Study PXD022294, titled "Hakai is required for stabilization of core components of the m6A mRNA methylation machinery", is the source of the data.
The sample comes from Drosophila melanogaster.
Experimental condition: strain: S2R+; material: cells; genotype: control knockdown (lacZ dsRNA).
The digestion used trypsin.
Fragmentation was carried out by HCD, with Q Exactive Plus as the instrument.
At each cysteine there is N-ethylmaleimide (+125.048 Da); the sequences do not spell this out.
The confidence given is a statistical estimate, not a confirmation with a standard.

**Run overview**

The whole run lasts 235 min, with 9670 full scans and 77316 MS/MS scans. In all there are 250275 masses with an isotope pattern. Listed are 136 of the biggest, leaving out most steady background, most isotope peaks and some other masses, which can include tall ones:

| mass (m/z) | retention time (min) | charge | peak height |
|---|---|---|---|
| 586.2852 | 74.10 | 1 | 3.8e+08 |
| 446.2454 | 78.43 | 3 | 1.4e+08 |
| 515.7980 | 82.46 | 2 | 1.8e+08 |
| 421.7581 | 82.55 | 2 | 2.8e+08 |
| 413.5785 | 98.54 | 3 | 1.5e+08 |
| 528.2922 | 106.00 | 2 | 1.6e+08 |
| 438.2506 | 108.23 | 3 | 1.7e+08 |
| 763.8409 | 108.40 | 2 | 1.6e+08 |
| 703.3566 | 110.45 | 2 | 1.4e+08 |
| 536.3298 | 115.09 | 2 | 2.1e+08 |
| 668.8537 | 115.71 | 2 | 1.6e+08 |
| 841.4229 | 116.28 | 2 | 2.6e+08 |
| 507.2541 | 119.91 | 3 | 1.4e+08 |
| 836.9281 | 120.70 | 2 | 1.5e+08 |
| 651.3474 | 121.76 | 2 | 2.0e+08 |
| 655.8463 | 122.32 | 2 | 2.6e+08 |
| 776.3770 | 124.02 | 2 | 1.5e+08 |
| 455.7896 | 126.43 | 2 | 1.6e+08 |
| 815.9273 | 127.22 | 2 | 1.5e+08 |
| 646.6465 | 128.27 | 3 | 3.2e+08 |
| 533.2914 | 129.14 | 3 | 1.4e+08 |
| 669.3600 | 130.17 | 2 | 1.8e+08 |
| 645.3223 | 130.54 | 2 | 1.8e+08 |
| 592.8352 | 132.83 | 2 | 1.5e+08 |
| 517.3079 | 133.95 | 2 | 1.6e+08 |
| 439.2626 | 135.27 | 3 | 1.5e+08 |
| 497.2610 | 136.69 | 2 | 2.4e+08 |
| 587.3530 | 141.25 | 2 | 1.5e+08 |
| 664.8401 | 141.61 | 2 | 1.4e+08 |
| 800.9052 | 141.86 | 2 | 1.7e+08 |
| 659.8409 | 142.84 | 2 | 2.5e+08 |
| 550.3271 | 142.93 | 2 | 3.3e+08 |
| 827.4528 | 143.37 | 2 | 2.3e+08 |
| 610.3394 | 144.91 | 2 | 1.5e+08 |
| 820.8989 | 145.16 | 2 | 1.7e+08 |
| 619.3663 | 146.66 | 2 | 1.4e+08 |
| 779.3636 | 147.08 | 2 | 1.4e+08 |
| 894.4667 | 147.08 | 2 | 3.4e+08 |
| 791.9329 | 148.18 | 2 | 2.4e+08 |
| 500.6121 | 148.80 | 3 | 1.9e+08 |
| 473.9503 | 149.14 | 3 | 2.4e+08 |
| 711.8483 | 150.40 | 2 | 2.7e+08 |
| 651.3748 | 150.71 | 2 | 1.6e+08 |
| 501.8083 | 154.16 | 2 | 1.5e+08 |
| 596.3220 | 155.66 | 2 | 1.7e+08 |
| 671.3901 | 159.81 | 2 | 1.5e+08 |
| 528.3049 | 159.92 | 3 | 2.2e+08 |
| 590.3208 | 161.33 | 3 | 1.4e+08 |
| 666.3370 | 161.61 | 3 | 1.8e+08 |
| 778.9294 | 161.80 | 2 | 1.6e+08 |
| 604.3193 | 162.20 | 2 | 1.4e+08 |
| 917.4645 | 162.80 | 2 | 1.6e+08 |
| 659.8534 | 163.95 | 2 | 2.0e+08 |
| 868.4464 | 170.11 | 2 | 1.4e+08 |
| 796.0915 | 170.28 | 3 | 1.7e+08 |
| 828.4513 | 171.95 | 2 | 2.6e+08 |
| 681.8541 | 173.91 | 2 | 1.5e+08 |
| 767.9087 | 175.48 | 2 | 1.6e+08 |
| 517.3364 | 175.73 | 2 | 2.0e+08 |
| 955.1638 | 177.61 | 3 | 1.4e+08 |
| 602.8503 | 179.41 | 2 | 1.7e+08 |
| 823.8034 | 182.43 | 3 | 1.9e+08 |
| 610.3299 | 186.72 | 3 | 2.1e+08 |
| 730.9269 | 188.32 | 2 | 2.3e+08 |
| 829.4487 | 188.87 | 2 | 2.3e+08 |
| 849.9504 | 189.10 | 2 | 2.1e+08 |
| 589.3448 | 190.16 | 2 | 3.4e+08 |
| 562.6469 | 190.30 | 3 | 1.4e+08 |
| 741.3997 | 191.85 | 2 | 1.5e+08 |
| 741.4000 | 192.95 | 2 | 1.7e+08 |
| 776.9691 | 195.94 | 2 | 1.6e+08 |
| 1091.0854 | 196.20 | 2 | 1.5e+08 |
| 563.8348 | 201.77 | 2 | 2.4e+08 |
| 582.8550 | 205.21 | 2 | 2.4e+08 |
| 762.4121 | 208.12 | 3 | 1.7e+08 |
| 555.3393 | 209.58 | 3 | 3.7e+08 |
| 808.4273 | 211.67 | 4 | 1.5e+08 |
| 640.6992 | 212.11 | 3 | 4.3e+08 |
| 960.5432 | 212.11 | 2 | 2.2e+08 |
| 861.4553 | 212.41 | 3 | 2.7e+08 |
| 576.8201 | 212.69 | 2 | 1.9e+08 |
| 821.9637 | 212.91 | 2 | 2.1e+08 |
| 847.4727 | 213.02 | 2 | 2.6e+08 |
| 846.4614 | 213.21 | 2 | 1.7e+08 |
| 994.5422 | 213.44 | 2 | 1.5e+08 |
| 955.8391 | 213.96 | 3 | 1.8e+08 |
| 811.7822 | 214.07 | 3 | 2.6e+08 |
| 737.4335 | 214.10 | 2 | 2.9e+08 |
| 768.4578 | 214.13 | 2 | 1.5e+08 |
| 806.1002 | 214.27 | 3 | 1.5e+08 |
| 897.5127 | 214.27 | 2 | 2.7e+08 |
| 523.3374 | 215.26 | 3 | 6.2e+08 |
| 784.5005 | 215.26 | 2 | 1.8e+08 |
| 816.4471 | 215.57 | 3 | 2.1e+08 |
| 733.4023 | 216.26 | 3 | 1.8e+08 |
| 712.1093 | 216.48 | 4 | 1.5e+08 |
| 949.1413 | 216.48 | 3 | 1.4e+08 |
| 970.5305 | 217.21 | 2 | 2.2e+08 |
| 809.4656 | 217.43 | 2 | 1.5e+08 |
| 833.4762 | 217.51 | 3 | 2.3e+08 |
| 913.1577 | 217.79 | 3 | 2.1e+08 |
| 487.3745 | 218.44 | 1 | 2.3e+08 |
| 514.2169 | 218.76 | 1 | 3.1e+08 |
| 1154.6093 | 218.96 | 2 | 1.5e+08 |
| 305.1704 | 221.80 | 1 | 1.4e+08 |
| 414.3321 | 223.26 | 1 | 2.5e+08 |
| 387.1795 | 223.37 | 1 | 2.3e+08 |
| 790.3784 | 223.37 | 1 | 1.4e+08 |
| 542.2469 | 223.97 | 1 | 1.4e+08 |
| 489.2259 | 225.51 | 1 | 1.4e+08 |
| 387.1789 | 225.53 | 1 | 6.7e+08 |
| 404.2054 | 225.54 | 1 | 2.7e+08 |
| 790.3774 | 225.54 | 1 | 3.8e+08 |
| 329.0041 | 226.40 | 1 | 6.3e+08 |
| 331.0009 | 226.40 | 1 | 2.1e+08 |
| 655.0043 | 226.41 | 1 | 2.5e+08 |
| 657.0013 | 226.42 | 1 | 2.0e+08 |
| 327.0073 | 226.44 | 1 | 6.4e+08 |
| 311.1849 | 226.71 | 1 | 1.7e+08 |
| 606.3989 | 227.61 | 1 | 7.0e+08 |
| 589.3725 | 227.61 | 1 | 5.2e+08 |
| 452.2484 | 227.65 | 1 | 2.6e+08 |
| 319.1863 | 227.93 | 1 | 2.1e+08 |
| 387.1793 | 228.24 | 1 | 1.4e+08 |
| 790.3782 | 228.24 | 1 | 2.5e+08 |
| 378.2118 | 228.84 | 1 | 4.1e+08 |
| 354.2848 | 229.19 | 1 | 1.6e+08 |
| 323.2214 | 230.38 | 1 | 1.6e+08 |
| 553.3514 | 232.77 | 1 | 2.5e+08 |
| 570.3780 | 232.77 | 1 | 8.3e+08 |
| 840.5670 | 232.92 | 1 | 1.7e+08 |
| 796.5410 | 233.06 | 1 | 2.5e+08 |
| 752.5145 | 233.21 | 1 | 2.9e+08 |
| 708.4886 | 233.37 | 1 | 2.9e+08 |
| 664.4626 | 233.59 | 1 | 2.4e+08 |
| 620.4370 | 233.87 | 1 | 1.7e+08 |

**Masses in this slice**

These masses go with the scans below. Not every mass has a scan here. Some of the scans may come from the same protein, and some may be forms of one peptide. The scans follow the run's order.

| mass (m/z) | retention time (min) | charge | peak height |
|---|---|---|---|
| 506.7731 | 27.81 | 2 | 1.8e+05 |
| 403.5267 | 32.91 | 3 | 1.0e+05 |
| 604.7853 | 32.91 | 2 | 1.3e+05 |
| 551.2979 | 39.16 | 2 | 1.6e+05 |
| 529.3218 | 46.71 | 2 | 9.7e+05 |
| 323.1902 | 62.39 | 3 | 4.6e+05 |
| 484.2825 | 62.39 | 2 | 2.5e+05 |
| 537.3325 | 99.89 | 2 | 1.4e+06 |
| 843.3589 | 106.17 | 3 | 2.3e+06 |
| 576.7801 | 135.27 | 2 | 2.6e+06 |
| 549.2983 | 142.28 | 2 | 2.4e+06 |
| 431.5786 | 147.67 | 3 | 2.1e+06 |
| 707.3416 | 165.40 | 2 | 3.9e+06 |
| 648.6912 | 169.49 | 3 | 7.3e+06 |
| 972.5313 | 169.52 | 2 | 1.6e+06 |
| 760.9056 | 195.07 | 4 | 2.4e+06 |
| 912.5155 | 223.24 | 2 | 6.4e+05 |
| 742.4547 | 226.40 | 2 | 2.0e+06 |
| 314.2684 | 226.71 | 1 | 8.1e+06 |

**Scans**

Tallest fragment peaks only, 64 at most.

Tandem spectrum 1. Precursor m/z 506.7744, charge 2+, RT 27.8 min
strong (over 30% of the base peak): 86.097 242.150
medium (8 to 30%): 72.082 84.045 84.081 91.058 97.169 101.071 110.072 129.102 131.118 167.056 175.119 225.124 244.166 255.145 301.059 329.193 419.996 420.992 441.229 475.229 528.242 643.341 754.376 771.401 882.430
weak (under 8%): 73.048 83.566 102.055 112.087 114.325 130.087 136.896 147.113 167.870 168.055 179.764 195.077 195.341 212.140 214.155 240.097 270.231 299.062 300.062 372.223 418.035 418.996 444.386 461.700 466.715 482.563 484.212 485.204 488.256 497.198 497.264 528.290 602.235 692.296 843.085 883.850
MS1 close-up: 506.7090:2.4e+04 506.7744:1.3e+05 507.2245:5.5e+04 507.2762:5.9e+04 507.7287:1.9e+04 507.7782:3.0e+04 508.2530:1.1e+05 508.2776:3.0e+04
Best candidate: IQQGDVQPK
Confidence in the match: 0.99
Alternatives: none in contention
Annotated peaks:
- imm(V), 72.082
- imm(Q-17), 84.045
- imm(K-17), 84.081
- imm(L/I), 86.097
- imm(Q), 101.071
- y1-18, 129.102
- y1-17, 130.087
- y1, 147.113
- a2, 214.155
- b2-17, 225.124
- b2, 242.150
- y2, 244.166
- y3, 372.223
- y8-18^2, 441.229
- y6, 643.341
- y7-17, 754.376
- y7, 771.401
- y8-17, 882.430

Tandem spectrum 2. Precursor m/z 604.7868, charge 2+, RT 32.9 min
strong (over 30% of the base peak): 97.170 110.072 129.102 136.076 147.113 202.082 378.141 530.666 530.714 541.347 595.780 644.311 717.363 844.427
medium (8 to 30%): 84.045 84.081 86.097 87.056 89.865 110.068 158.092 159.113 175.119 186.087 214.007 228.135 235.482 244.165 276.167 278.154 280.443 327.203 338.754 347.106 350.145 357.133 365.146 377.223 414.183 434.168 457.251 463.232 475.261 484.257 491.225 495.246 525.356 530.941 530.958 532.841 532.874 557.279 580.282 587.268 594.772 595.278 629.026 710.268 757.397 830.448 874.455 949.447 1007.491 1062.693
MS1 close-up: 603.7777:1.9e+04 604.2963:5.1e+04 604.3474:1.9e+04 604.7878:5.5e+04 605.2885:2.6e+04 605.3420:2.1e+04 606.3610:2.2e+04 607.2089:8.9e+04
Best candidate: SNYSLSGSHTR
Confidence in the match: 0.99
Alternatives: none in contention
Annotated peaks:
- imm(L/I), 86.097
- imm(N), 87.056
- imm(H), 110.072
- imm(Y), 136.076
- y1-17, 158.092
- y1, 175.119
- b2, 202.082
- y2, 276.167
- b3, 365.146
- b4-18, 434.168
- y9-18^2, 495.246
- y5, 557.279
- precursor-18^2, 595.780
- y6, 644.311
- y7, 757.397
- y8, 844.427
- y9, 1007.491

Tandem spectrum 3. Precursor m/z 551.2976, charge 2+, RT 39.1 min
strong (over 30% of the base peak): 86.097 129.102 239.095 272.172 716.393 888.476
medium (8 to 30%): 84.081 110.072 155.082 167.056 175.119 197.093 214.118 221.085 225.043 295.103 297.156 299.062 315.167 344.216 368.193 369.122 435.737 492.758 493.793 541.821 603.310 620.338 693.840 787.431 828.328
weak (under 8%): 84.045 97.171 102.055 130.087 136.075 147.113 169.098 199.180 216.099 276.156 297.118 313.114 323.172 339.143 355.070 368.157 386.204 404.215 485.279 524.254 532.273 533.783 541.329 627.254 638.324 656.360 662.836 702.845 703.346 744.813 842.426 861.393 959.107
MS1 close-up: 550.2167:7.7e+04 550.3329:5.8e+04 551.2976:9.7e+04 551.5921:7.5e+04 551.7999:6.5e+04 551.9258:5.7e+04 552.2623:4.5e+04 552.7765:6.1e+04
Best candidate: VNTAIAQQEK
Confidence in the match: 0.99
Alternatives: none in contention
Annotated peaks:
- imm(E-18), 84.045
- imm(K-17), 84.081
- imm(L/I), 86.097
- imm(E), 102.055
- y1-18, 129.102
- y1-17, 130.087
- y1, 147.113
- b2-17, 197.093
- b2, 214.118
- y2, 276.156
- b3-18, 297.156
- b3, 315.167
- b4-18, 368.193
- b4, 386.204
- y3, 404.215
- y8-18^2, 435.737
- y9-18^2, 492.758
- y4, 532.273
- y5, 603.310
- y6, 716.393
- y7, 787.431
- y8, 888.476

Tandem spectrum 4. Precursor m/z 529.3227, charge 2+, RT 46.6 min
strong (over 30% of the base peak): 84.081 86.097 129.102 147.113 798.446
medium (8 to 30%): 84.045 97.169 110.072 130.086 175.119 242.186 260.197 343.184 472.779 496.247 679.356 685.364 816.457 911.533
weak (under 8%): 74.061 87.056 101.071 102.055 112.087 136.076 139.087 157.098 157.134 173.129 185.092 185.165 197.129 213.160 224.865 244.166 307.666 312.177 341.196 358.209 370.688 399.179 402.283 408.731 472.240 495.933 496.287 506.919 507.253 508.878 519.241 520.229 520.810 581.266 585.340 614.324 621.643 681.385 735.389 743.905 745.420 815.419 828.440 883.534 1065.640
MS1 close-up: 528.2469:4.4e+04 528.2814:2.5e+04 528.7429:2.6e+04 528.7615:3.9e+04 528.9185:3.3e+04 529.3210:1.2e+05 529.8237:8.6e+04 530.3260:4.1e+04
Best candidate: KLWQEIIK
Confidence in the match: 0.35
Alternatives: VRETQAILK (0.15); another sequence or form (0.50)
The evidence is split between these peptides.
Annotated peaks (top candidate):
- imm(E-18), 84.045
- imm(K-17), 84.081
- imm(L/I), 86.097
- imm(Q), 101.071
- imm(E), 102.055
- y1-18, 129.102
- y1-17, 130.086
- y1, 147.113
- b2, 242.186
- y2, 260.197
- b5^2, 343.184
- y6^2, 408.731
- precursor-17^2, 520.810
- b5, 685.364
- b6, 798.446
- y6, 816.457
- a7, 883.534
- b7, 911.533

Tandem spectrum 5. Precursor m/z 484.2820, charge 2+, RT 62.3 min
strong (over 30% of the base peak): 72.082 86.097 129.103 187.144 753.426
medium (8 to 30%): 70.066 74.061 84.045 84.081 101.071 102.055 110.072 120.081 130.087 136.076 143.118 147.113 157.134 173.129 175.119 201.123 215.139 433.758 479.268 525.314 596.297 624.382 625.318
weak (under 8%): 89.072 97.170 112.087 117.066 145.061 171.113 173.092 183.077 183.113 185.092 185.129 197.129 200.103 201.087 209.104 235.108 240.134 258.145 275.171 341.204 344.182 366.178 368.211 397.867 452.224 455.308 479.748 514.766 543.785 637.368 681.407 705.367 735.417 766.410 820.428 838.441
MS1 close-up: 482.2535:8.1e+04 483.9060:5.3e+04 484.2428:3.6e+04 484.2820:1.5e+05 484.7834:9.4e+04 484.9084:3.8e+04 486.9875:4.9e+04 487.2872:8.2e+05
Best candidate: TLEVHIQK
Confidence in the match: 0.99
Alternatives: none in contention
Annotated peaks:
- imm(V), 72.082
- a1, 74.061
- imm(E-18), 84.045
- imm(K-17), 84.081
- imm(L/I), 86.097
- imm(Q), 101.071
- imm(E), 102.055
- imm(H), 110.072
- y1-18, 129.103
- y1-17, 130.087
- y1, 147.113
- a2, 187.144
- b2-18, 197.129
- b2, 215.139
- y2-17, 258.145
- y2, 275.171
- b3, 344.182
- int EVH, 366.178
- y6-18^2, 368.211
- y7^2, 433.758
- y4, 525.314
- y5, 624.382
- y6-18, 735.417
- y6, 753.426

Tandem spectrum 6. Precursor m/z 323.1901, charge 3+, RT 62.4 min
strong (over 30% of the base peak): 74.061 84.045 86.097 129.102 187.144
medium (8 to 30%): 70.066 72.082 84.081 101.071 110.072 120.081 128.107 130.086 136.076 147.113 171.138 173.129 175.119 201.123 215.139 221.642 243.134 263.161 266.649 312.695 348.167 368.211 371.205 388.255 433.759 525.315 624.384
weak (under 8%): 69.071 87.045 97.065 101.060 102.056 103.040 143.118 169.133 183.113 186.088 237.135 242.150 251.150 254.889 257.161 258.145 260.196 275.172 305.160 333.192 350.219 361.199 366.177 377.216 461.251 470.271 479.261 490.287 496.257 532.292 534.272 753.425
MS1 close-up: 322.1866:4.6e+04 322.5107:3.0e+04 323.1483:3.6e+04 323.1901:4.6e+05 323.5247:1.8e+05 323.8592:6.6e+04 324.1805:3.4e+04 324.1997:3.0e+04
Same neutral mass as scan 5, at another charge and at about the same time. The peaks in common include scan 5's b2, y1, y2, y4, y5, y6 and y7^2.
Best candidate: TLEVHIQK
Confidence in the match: 0.99
Alternatives: none in contention
Annotated peaks:
- imm(V), 72.082
- y1^2, 74.061
- imm(E-18), 84.045
- imm(K-17), 84.081
- imm(L/I), 86.097
- imm(Q), 101.071
- imm(E), 102.056
- imm(H), 110.072
- y1-18, 129.102
- y1-17, 130.086
- y1, 147.113
- a2, 187.144
- b2, 215.139
- int VH, 237.135
- int IQ, 242.150
- int LE, 243.134
- int HI, 251.150
- y2-18, 257.161
- y2-17, 258.145
- y4^2, 263.161
- y2, 275.172
- y5^2, 312.695
- int EVH-18, 348.167
- int VHI, 350.219
- int EVH, 366.177
- y6-18^2, 368.211
- y6^2, 377.216
- y3, 388.255
- y7^2, 433.759
- int LEVH, 479.261
- y4, 525.315
- y5, 624.384
- y6, 753.425

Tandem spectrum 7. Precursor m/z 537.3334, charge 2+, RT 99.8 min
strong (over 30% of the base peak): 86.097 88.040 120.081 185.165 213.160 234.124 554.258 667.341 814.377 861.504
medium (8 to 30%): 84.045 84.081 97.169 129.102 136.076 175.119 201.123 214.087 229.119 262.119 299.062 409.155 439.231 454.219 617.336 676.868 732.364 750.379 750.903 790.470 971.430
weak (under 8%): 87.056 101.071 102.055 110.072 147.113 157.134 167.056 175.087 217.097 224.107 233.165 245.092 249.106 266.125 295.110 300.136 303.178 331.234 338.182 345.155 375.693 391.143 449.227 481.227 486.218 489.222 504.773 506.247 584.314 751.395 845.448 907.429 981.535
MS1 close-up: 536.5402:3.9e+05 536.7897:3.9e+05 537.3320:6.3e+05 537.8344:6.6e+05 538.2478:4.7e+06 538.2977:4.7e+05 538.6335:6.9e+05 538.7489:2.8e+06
Best candidate: VIASASTIALK
Confidence in the match: 0.90
Alternatives: none in contention
Annotated peaks:
- imm(K-17), 84.081
- imm(L/I), 86.097
- y1-18, 129.102
- y1, 147.113
- a2, 185.165
- b2, 213.160
- y3, 331.234
- y8, 790.470
- y9, 861.504
Probably co-isolated: NFM(ox)IDTYR [z=2] - y1 175.119, b2 262.119, y2 338.182, b3 409.155, y3 439.231, y4 554.258, y5 667.341, y6 814.377

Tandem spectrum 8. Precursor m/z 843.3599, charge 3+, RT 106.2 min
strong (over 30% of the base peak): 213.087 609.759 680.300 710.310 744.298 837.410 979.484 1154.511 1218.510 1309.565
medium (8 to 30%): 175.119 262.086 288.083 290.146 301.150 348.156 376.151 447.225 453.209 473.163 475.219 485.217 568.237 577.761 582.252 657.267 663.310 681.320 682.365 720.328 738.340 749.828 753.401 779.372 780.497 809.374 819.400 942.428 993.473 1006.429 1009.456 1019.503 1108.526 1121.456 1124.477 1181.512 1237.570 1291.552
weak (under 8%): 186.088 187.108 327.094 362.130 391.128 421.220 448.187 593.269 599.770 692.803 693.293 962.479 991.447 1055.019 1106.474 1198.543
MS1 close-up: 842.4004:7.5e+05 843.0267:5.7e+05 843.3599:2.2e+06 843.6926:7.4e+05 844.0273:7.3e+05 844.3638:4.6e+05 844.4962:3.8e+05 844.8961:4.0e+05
Best candidate: EAEHTLGVGDDGQPDYVSGDYM(ox)R at M+1
Confidence in the match: 0.99
Alternatives: none in contention
Annotated peaks:
- y1, 175.119
- int GQ, 186.088
- int VS, 187.108
- int PD, 213.087
- int GDD, 288.083
- int PDY, 376.151
- y3-64, 421.220
- int PDYV, 475.219
- y3, 485.217
- b5, 568.237
- y10-64^2, 577.761
- b12-18^2, 582.252
- y5-64, 593.269
- y10^2, 609.759
- y5, 657.267
- b6-18, 663.310
- y6-64, 680.300
- b6, 681.320
- y12-18^2, 693.293
- b7-18, 720.328
- b7, 738.340
- y6, 744.298
- y7-64, 779.372
- b8-18, 819.400
- b8, 837.410
- y8-64, 942.428
- b10-18, 991.447
- y8, 1006.429
- b10, 1009.456
- b11-18, 1106.474
- y9, 1121.456
- b11, 1124.477
- y10-64, 1154.511
- b12, 1181.512
- y10, 1218.510
- b13-18, 1291.552
- b13, 1309.565

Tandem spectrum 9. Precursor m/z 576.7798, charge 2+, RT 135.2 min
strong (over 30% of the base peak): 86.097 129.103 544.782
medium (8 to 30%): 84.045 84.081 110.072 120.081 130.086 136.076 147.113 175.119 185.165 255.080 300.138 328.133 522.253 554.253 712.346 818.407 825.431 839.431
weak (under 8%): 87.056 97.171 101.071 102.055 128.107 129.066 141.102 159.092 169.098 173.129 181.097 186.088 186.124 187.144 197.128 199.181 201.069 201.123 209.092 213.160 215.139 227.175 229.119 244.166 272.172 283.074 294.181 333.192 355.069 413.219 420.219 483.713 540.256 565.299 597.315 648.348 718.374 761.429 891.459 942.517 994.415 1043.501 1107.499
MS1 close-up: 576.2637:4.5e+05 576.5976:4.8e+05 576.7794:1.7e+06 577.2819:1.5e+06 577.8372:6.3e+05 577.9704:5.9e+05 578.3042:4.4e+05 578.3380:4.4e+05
Best candidate: CVLDM(ox)FRK
Confidence in the match: 0.99
Alternatives: none in contention
Annotated peaks:
- imm(K-17), 84.081
- imm(L/I), 86.097
- imm(F), 120.081
- y1-18, 129.103
- y1-17, 130.086
- y1, 147.113
- a1, 201.069
- a2, 300.138
- b2, 328.133
- y6^2, 413.219
- precursor-64^2, 544.782
- y4, 597.315
- y5-64, 648.348
- y5, 712.346
- y6-64, 761.429
- y6, 825.431

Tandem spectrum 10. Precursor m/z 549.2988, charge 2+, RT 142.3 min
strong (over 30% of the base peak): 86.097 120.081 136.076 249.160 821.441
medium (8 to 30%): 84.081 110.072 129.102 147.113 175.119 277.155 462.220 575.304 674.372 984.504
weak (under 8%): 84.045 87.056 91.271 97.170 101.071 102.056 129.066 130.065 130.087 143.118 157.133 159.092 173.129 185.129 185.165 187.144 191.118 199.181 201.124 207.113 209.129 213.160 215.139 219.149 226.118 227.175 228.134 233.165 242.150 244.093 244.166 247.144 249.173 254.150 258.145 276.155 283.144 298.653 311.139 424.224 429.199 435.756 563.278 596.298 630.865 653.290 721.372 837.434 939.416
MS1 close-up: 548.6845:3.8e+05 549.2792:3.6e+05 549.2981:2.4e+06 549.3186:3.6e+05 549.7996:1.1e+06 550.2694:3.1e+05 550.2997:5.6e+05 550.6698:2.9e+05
Best candidate: LYFVLGEEK
Confidence in the match: 0.99
Alternatives: none in contention
Annotated peaks:
- imm(E-18), 84.045
- imm(K-17), 84.081
- imm(L/I), 86.097
- imm(E), 102.056
- imm(F), 120.081
- y1-18, 129.102
- y1-17, 130.087
- imm(Y), 136.076
- y1, 147.113
- int VL-28, 185.165
- int VL, 213.160
- int FV-28, 219.149
- int FV, 247.144
- a2, 249.160
- y2-18, 258.145
- y2, 276.155
- b2, 277.155
- int YF-28, 283.144
- int YF, 311.139
- b3, 424.224
- int LGEE, 429.199
- y4, 462.220
- y5, 575.304
- y6, 674.372
- y7, 821.441
- y8, 984.504

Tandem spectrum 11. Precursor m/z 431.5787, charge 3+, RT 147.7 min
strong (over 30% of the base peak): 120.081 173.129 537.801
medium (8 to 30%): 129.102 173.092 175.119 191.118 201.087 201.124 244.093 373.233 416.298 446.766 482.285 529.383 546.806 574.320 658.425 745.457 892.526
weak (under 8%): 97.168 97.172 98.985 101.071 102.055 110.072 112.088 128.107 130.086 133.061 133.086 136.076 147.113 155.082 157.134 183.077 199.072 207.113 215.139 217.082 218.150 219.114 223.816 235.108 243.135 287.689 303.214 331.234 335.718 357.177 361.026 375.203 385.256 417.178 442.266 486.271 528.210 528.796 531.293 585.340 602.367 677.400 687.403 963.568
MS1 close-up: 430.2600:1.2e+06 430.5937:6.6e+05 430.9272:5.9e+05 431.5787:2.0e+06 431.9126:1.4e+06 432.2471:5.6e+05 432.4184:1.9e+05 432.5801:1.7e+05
Best candidate: SLEAFSELIKR
Confidence in the match: 0.99
Alternatives: none in contention
Annotated peaks:
- imm(E), 102.055
- imm(R-17), 112.088
- imm(F), 120.081
- int EA-28, 173.092
- a2, 173.129
- y1, 175.119
- int EA-18, 183.077
- int AF-28, 191.118
- int SE-18, 199.072
- int EA, 201.087
- b2, 201.124
- int FS-28, 207.113
- int LE-28, 215.139
- int SE, 217.082
- int AF, 219.114
- int FS, 235.108
- int LE, 243.135
- y2, 303.214
- y6^2, 373.233
- y3, 416.298
- y7^2, 446.766
- y8^2, 482.285
- y4, 529.383
- y9-18^2, 537.801
- y9^2, 546.806
- y5, 658.425
- y6, 745.457
- y7, 892.526
- y8, 963.568
Probably co-isolated: VKLNFLDQIAK [z=3] - y1 147.113, y2 218.150, y3 331.234, y5 574.320, b5 602.367, y6 687.403

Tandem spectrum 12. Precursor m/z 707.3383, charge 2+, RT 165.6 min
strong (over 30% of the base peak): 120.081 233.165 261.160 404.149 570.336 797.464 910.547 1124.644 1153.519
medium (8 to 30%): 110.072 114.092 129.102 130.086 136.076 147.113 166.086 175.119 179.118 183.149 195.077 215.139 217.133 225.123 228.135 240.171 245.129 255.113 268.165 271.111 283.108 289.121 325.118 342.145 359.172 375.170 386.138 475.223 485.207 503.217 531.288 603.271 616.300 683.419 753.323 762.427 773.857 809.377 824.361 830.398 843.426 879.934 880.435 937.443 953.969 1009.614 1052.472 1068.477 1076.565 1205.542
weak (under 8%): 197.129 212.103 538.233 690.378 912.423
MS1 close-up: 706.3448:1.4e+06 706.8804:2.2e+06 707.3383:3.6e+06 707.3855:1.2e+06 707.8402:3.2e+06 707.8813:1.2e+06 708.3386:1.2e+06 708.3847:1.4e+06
Best candidate: FLTDLANTYCK
Confidence in the match: 0.99
Alternatives: none in contention
Annotated peaks:
- imm(F), 120.081
- y1-18, 129.102
- y1-17, 130.086
- imm(Y), 136.076
- y1, 147.113
- a2, 233.165
- b2, 261.160
- y2, 375.170
- y3, 538.233
- y5, 753.323
- y6, 824.361
- y7, 937.443
- y8, 1052.472
- y9, 1153.519

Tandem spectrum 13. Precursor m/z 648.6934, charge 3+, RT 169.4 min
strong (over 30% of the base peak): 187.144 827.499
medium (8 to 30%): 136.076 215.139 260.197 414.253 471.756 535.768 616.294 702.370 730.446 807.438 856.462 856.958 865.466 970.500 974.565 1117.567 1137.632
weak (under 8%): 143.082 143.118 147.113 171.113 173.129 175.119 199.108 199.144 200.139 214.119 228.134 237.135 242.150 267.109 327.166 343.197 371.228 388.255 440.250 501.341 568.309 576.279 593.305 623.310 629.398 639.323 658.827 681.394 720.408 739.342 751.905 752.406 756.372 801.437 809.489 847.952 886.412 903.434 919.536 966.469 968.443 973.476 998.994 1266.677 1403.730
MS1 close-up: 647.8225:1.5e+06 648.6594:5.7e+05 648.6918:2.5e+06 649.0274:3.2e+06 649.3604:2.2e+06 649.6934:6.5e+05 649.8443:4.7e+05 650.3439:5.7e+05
Best candidate: TLQVVHEYFPTQLQLK
Confidence in the match: 0.99
Alternatives: none in contention
Annotated peaks:
- imm(Y), 136.076
- y1, 147.113
- int PT-28, 171.113
- a2, 187.144
- int PT, 199.108
- int VV, 199.144
- int QV-28, 200.139
- b2, 215.139
- int QV, 228.134
- int VH, 237.135
- int LQ, 242.150
- y2, 260.197
- int HE, 267.109
- int PTQ, 327.166
- b3, 343.197
- y3-17, 371.228
- y3, 388.255
- y7^2, 414.253
- int PTQL, 440.250
- y4, 501.341
- int PTQLQ, 568.309
- y5, 629.398
- int PTQLQL, 681.394
- y11^2, 702.370
- y6, 730.446
- y12^2, 751.905
- y12^2 iso1, 752.406
- y13^2, 801.437
- b7, 807.438
- y7-18, 809.489
- y7, 827.499
- y14-18^2, 856.462
- y14-17^2, 856.958
- y14^2, 865.466
- b8, 970.500
- y8, 974.565
- b9, 1117.567
- y9, 1137.632
- y10, 1266.677
- y11, 1403.730

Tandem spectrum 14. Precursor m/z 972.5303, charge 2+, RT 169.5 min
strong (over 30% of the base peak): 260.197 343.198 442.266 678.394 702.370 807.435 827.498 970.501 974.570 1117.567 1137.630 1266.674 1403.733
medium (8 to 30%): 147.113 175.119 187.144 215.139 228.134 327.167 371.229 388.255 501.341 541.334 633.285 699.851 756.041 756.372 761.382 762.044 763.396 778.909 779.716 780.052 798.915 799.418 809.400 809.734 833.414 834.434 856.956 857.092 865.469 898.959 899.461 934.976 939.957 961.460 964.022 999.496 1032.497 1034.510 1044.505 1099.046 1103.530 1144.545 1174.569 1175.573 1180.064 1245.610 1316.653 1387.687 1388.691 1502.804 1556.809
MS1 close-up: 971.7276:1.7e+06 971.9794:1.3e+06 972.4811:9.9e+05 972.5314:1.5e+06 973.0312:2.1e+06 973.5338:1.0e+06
The same neutral mass as scan 13, in a different charge state and at about the same time. Shared peaks include that scan's y4, y7, y8, y9, y10, y11, y11^2 and y14^2.
Best candidate: TLQVVHEYFPTQLQLK
Confidence in the match: 0.99
Alternatives: none in contention
Annotated peaks:
- y1, 147.113
- a2, 187.144
- b2, 215.139
- int QV, 228.134
- y2, 260.197
- int PTQ, 327.167
- b3, 343.198
- y3-17, 371.229
- y3, 388.255
- b4, 442.266
- y4, 501.341
- b5, 541.334
- b6, 678.394
- y11^2, 702.370
- b13^2, 778.909
- b7, 807.435
- y7, 827.498
- y14-17^2, 856.956
- y14^2, 865.469
- precursor-17^2, 964.022
- b8, 970.501
- y8, 974.570
- b9, 1117.567
- y9, 1137.630
- y10, 1266.674
- y11, 1403.733
- y12, 1502.804
- b13, 1556.809

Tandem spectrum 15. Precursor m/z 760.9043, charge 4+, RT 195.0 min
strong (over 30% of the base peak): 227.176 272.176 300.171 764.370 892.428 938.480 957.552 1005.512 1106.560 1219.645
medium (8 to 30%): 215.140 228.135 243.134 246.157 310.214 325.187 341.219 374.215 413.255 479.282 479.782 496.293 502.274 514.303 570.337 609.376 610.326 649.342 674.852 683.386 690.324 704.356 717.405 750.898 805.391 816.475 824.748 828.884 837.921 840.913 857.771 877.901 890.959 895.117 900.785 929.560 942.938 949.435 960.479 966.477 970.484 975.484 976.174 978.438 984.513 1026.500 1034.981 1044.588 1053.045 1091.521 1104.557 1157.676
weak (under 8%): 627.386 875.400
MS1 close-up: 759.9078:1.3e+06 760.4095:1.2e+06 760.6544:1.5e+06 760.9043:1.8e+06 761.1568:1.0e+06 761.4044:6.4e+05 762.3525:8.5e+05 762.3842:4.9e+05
Best candidate: ILLEVTEHHGSEITDAHLDIVFPNLAR at M+1
Confidence in the match: 0.99
Alternatives: none in contention
Annotated peaks:
- b2, 227.176
- y2, 246.157
- int PNL, 325.187
- y5, 570.337
- y12^2, 683.386
- b19^3, 704.356
- y6, 717.405
- y7, 816.475
- y22^3, 824.748
- b15^2, 837.921
- y23^3, 857.771
- y24^3, 900.785
- y8, 929.560
- y25^3, 938.480
- y26^3, 976.174
- y18^2, 984.513
- y9, 1044.588
- y19^2, 1053.045
- y10, 1157.676

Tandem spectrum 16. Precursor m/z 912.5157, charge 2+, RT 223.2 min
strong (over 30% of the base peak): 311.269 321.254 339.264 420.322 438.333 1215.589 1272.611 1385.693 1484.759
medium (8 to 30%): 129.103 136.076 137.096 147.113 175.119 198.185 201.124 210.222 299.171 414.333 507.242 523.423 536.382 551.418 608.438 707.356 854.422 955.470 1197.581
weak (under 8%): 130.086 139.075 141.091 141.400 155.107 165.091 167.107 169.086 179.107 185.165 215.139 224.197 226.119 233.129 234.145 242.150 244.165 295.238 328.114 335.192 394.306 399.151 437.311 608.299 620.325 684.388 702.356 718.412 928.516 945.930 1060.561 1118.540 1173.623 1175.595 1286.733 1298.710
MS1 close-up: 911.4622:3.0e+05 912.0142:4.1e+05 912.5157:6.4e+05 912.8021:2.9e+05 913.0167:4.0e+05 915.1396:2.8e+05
Best candidate: unidentified

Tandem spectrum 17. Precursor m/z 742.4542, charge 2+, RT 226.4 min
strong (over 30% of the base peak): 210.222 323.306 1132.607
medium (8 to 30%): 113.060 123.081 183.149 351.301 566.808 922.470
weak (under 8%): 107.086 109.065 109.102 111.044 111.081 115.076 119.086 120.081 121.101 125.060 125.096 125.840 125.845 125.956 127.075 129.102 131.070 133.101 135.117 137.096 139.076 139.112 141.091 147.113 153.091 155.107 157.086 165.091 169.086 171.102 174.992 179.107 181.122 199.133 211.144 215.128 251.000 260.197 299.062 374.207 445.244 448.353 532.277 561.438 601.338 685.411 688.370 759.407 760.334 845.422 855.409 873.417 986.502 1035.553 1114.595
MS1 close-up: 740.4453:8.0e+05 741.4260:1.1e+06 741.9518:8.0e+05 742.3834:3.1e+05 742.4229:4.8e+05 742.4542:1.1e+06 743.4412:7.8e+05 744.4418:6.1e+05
Best candidate: no reliable match

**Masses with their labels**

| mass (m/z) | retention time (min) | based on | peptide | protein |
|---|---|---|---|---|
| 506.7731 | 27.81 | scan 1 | IQQGDVQPK | LD10772p (Q9VNI5) |
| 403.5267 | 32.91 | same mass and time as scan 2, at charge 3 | SNYSLSGSHTR | chb |
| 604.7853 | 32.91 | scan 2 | SNYSLSGSHTR | chb |
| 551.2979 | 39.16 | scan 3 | VNTAIAQQEK | LD10772p (Q9VNI5) |
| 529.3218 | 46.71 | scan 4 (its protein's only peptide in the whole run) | KLWQEIIK (only a guess) | retn, if the peptide is right (rests on one peptide) |
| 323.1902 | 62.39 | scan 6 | TLEVHIQK | LD10772p (Q9VNI5) |
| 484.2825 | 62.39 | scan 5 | TLEVHIQK | LD10772p (Q9VNI5) |
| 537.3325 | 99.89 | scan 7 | VIASASTIALK | chb |
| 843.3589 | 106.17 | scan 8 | EAEHTLGVGDDGQPDYVSGDYM(ox)R at M+1 | chb |
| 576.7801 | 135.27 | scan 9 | CVLDM(ox)FRK | chb |
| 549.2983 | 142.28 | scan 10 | LYFVLGEEK | chb |
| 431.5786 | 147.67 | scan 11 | SLEAFSELIKR | chb |
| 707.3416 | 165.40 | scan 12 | FLTDLANTYCK | chb |
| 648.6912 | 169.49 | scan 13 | TLQVVHEYFPTQLQLK | chb |
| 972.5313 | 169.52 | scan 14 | TLQVVHEYFPTQLQLK | chb |
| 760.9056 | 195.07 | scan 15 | ILLEVTEHHGSEITDAHLDIVFPNLAR at M+1 | chb |
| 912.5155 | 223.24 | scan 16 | unlabelled | - |
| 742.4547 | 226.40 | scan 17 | unlabelled | - |
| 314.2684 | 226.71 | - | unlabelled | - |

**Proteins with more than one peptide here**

- Scans 1, 3, 5 and 6: 3 peptides of LD10772p (Dmel\CG10979, Q9VNI5). These scans cover residues 265-272, 323-331 and 850-859 of its 959 residues.
- Scans 2, 7, 8, 9, 10, 11, 12, 13, 14 and 15: 9 peptides of CLIP-associating protein (chb, Q9NBD7). These scans cover residues 69-79, 422-432, 753-775, 817-827, 879-886, 944-959, 983-993, 1394-1420 and 1440-1448 of its 1491 residues.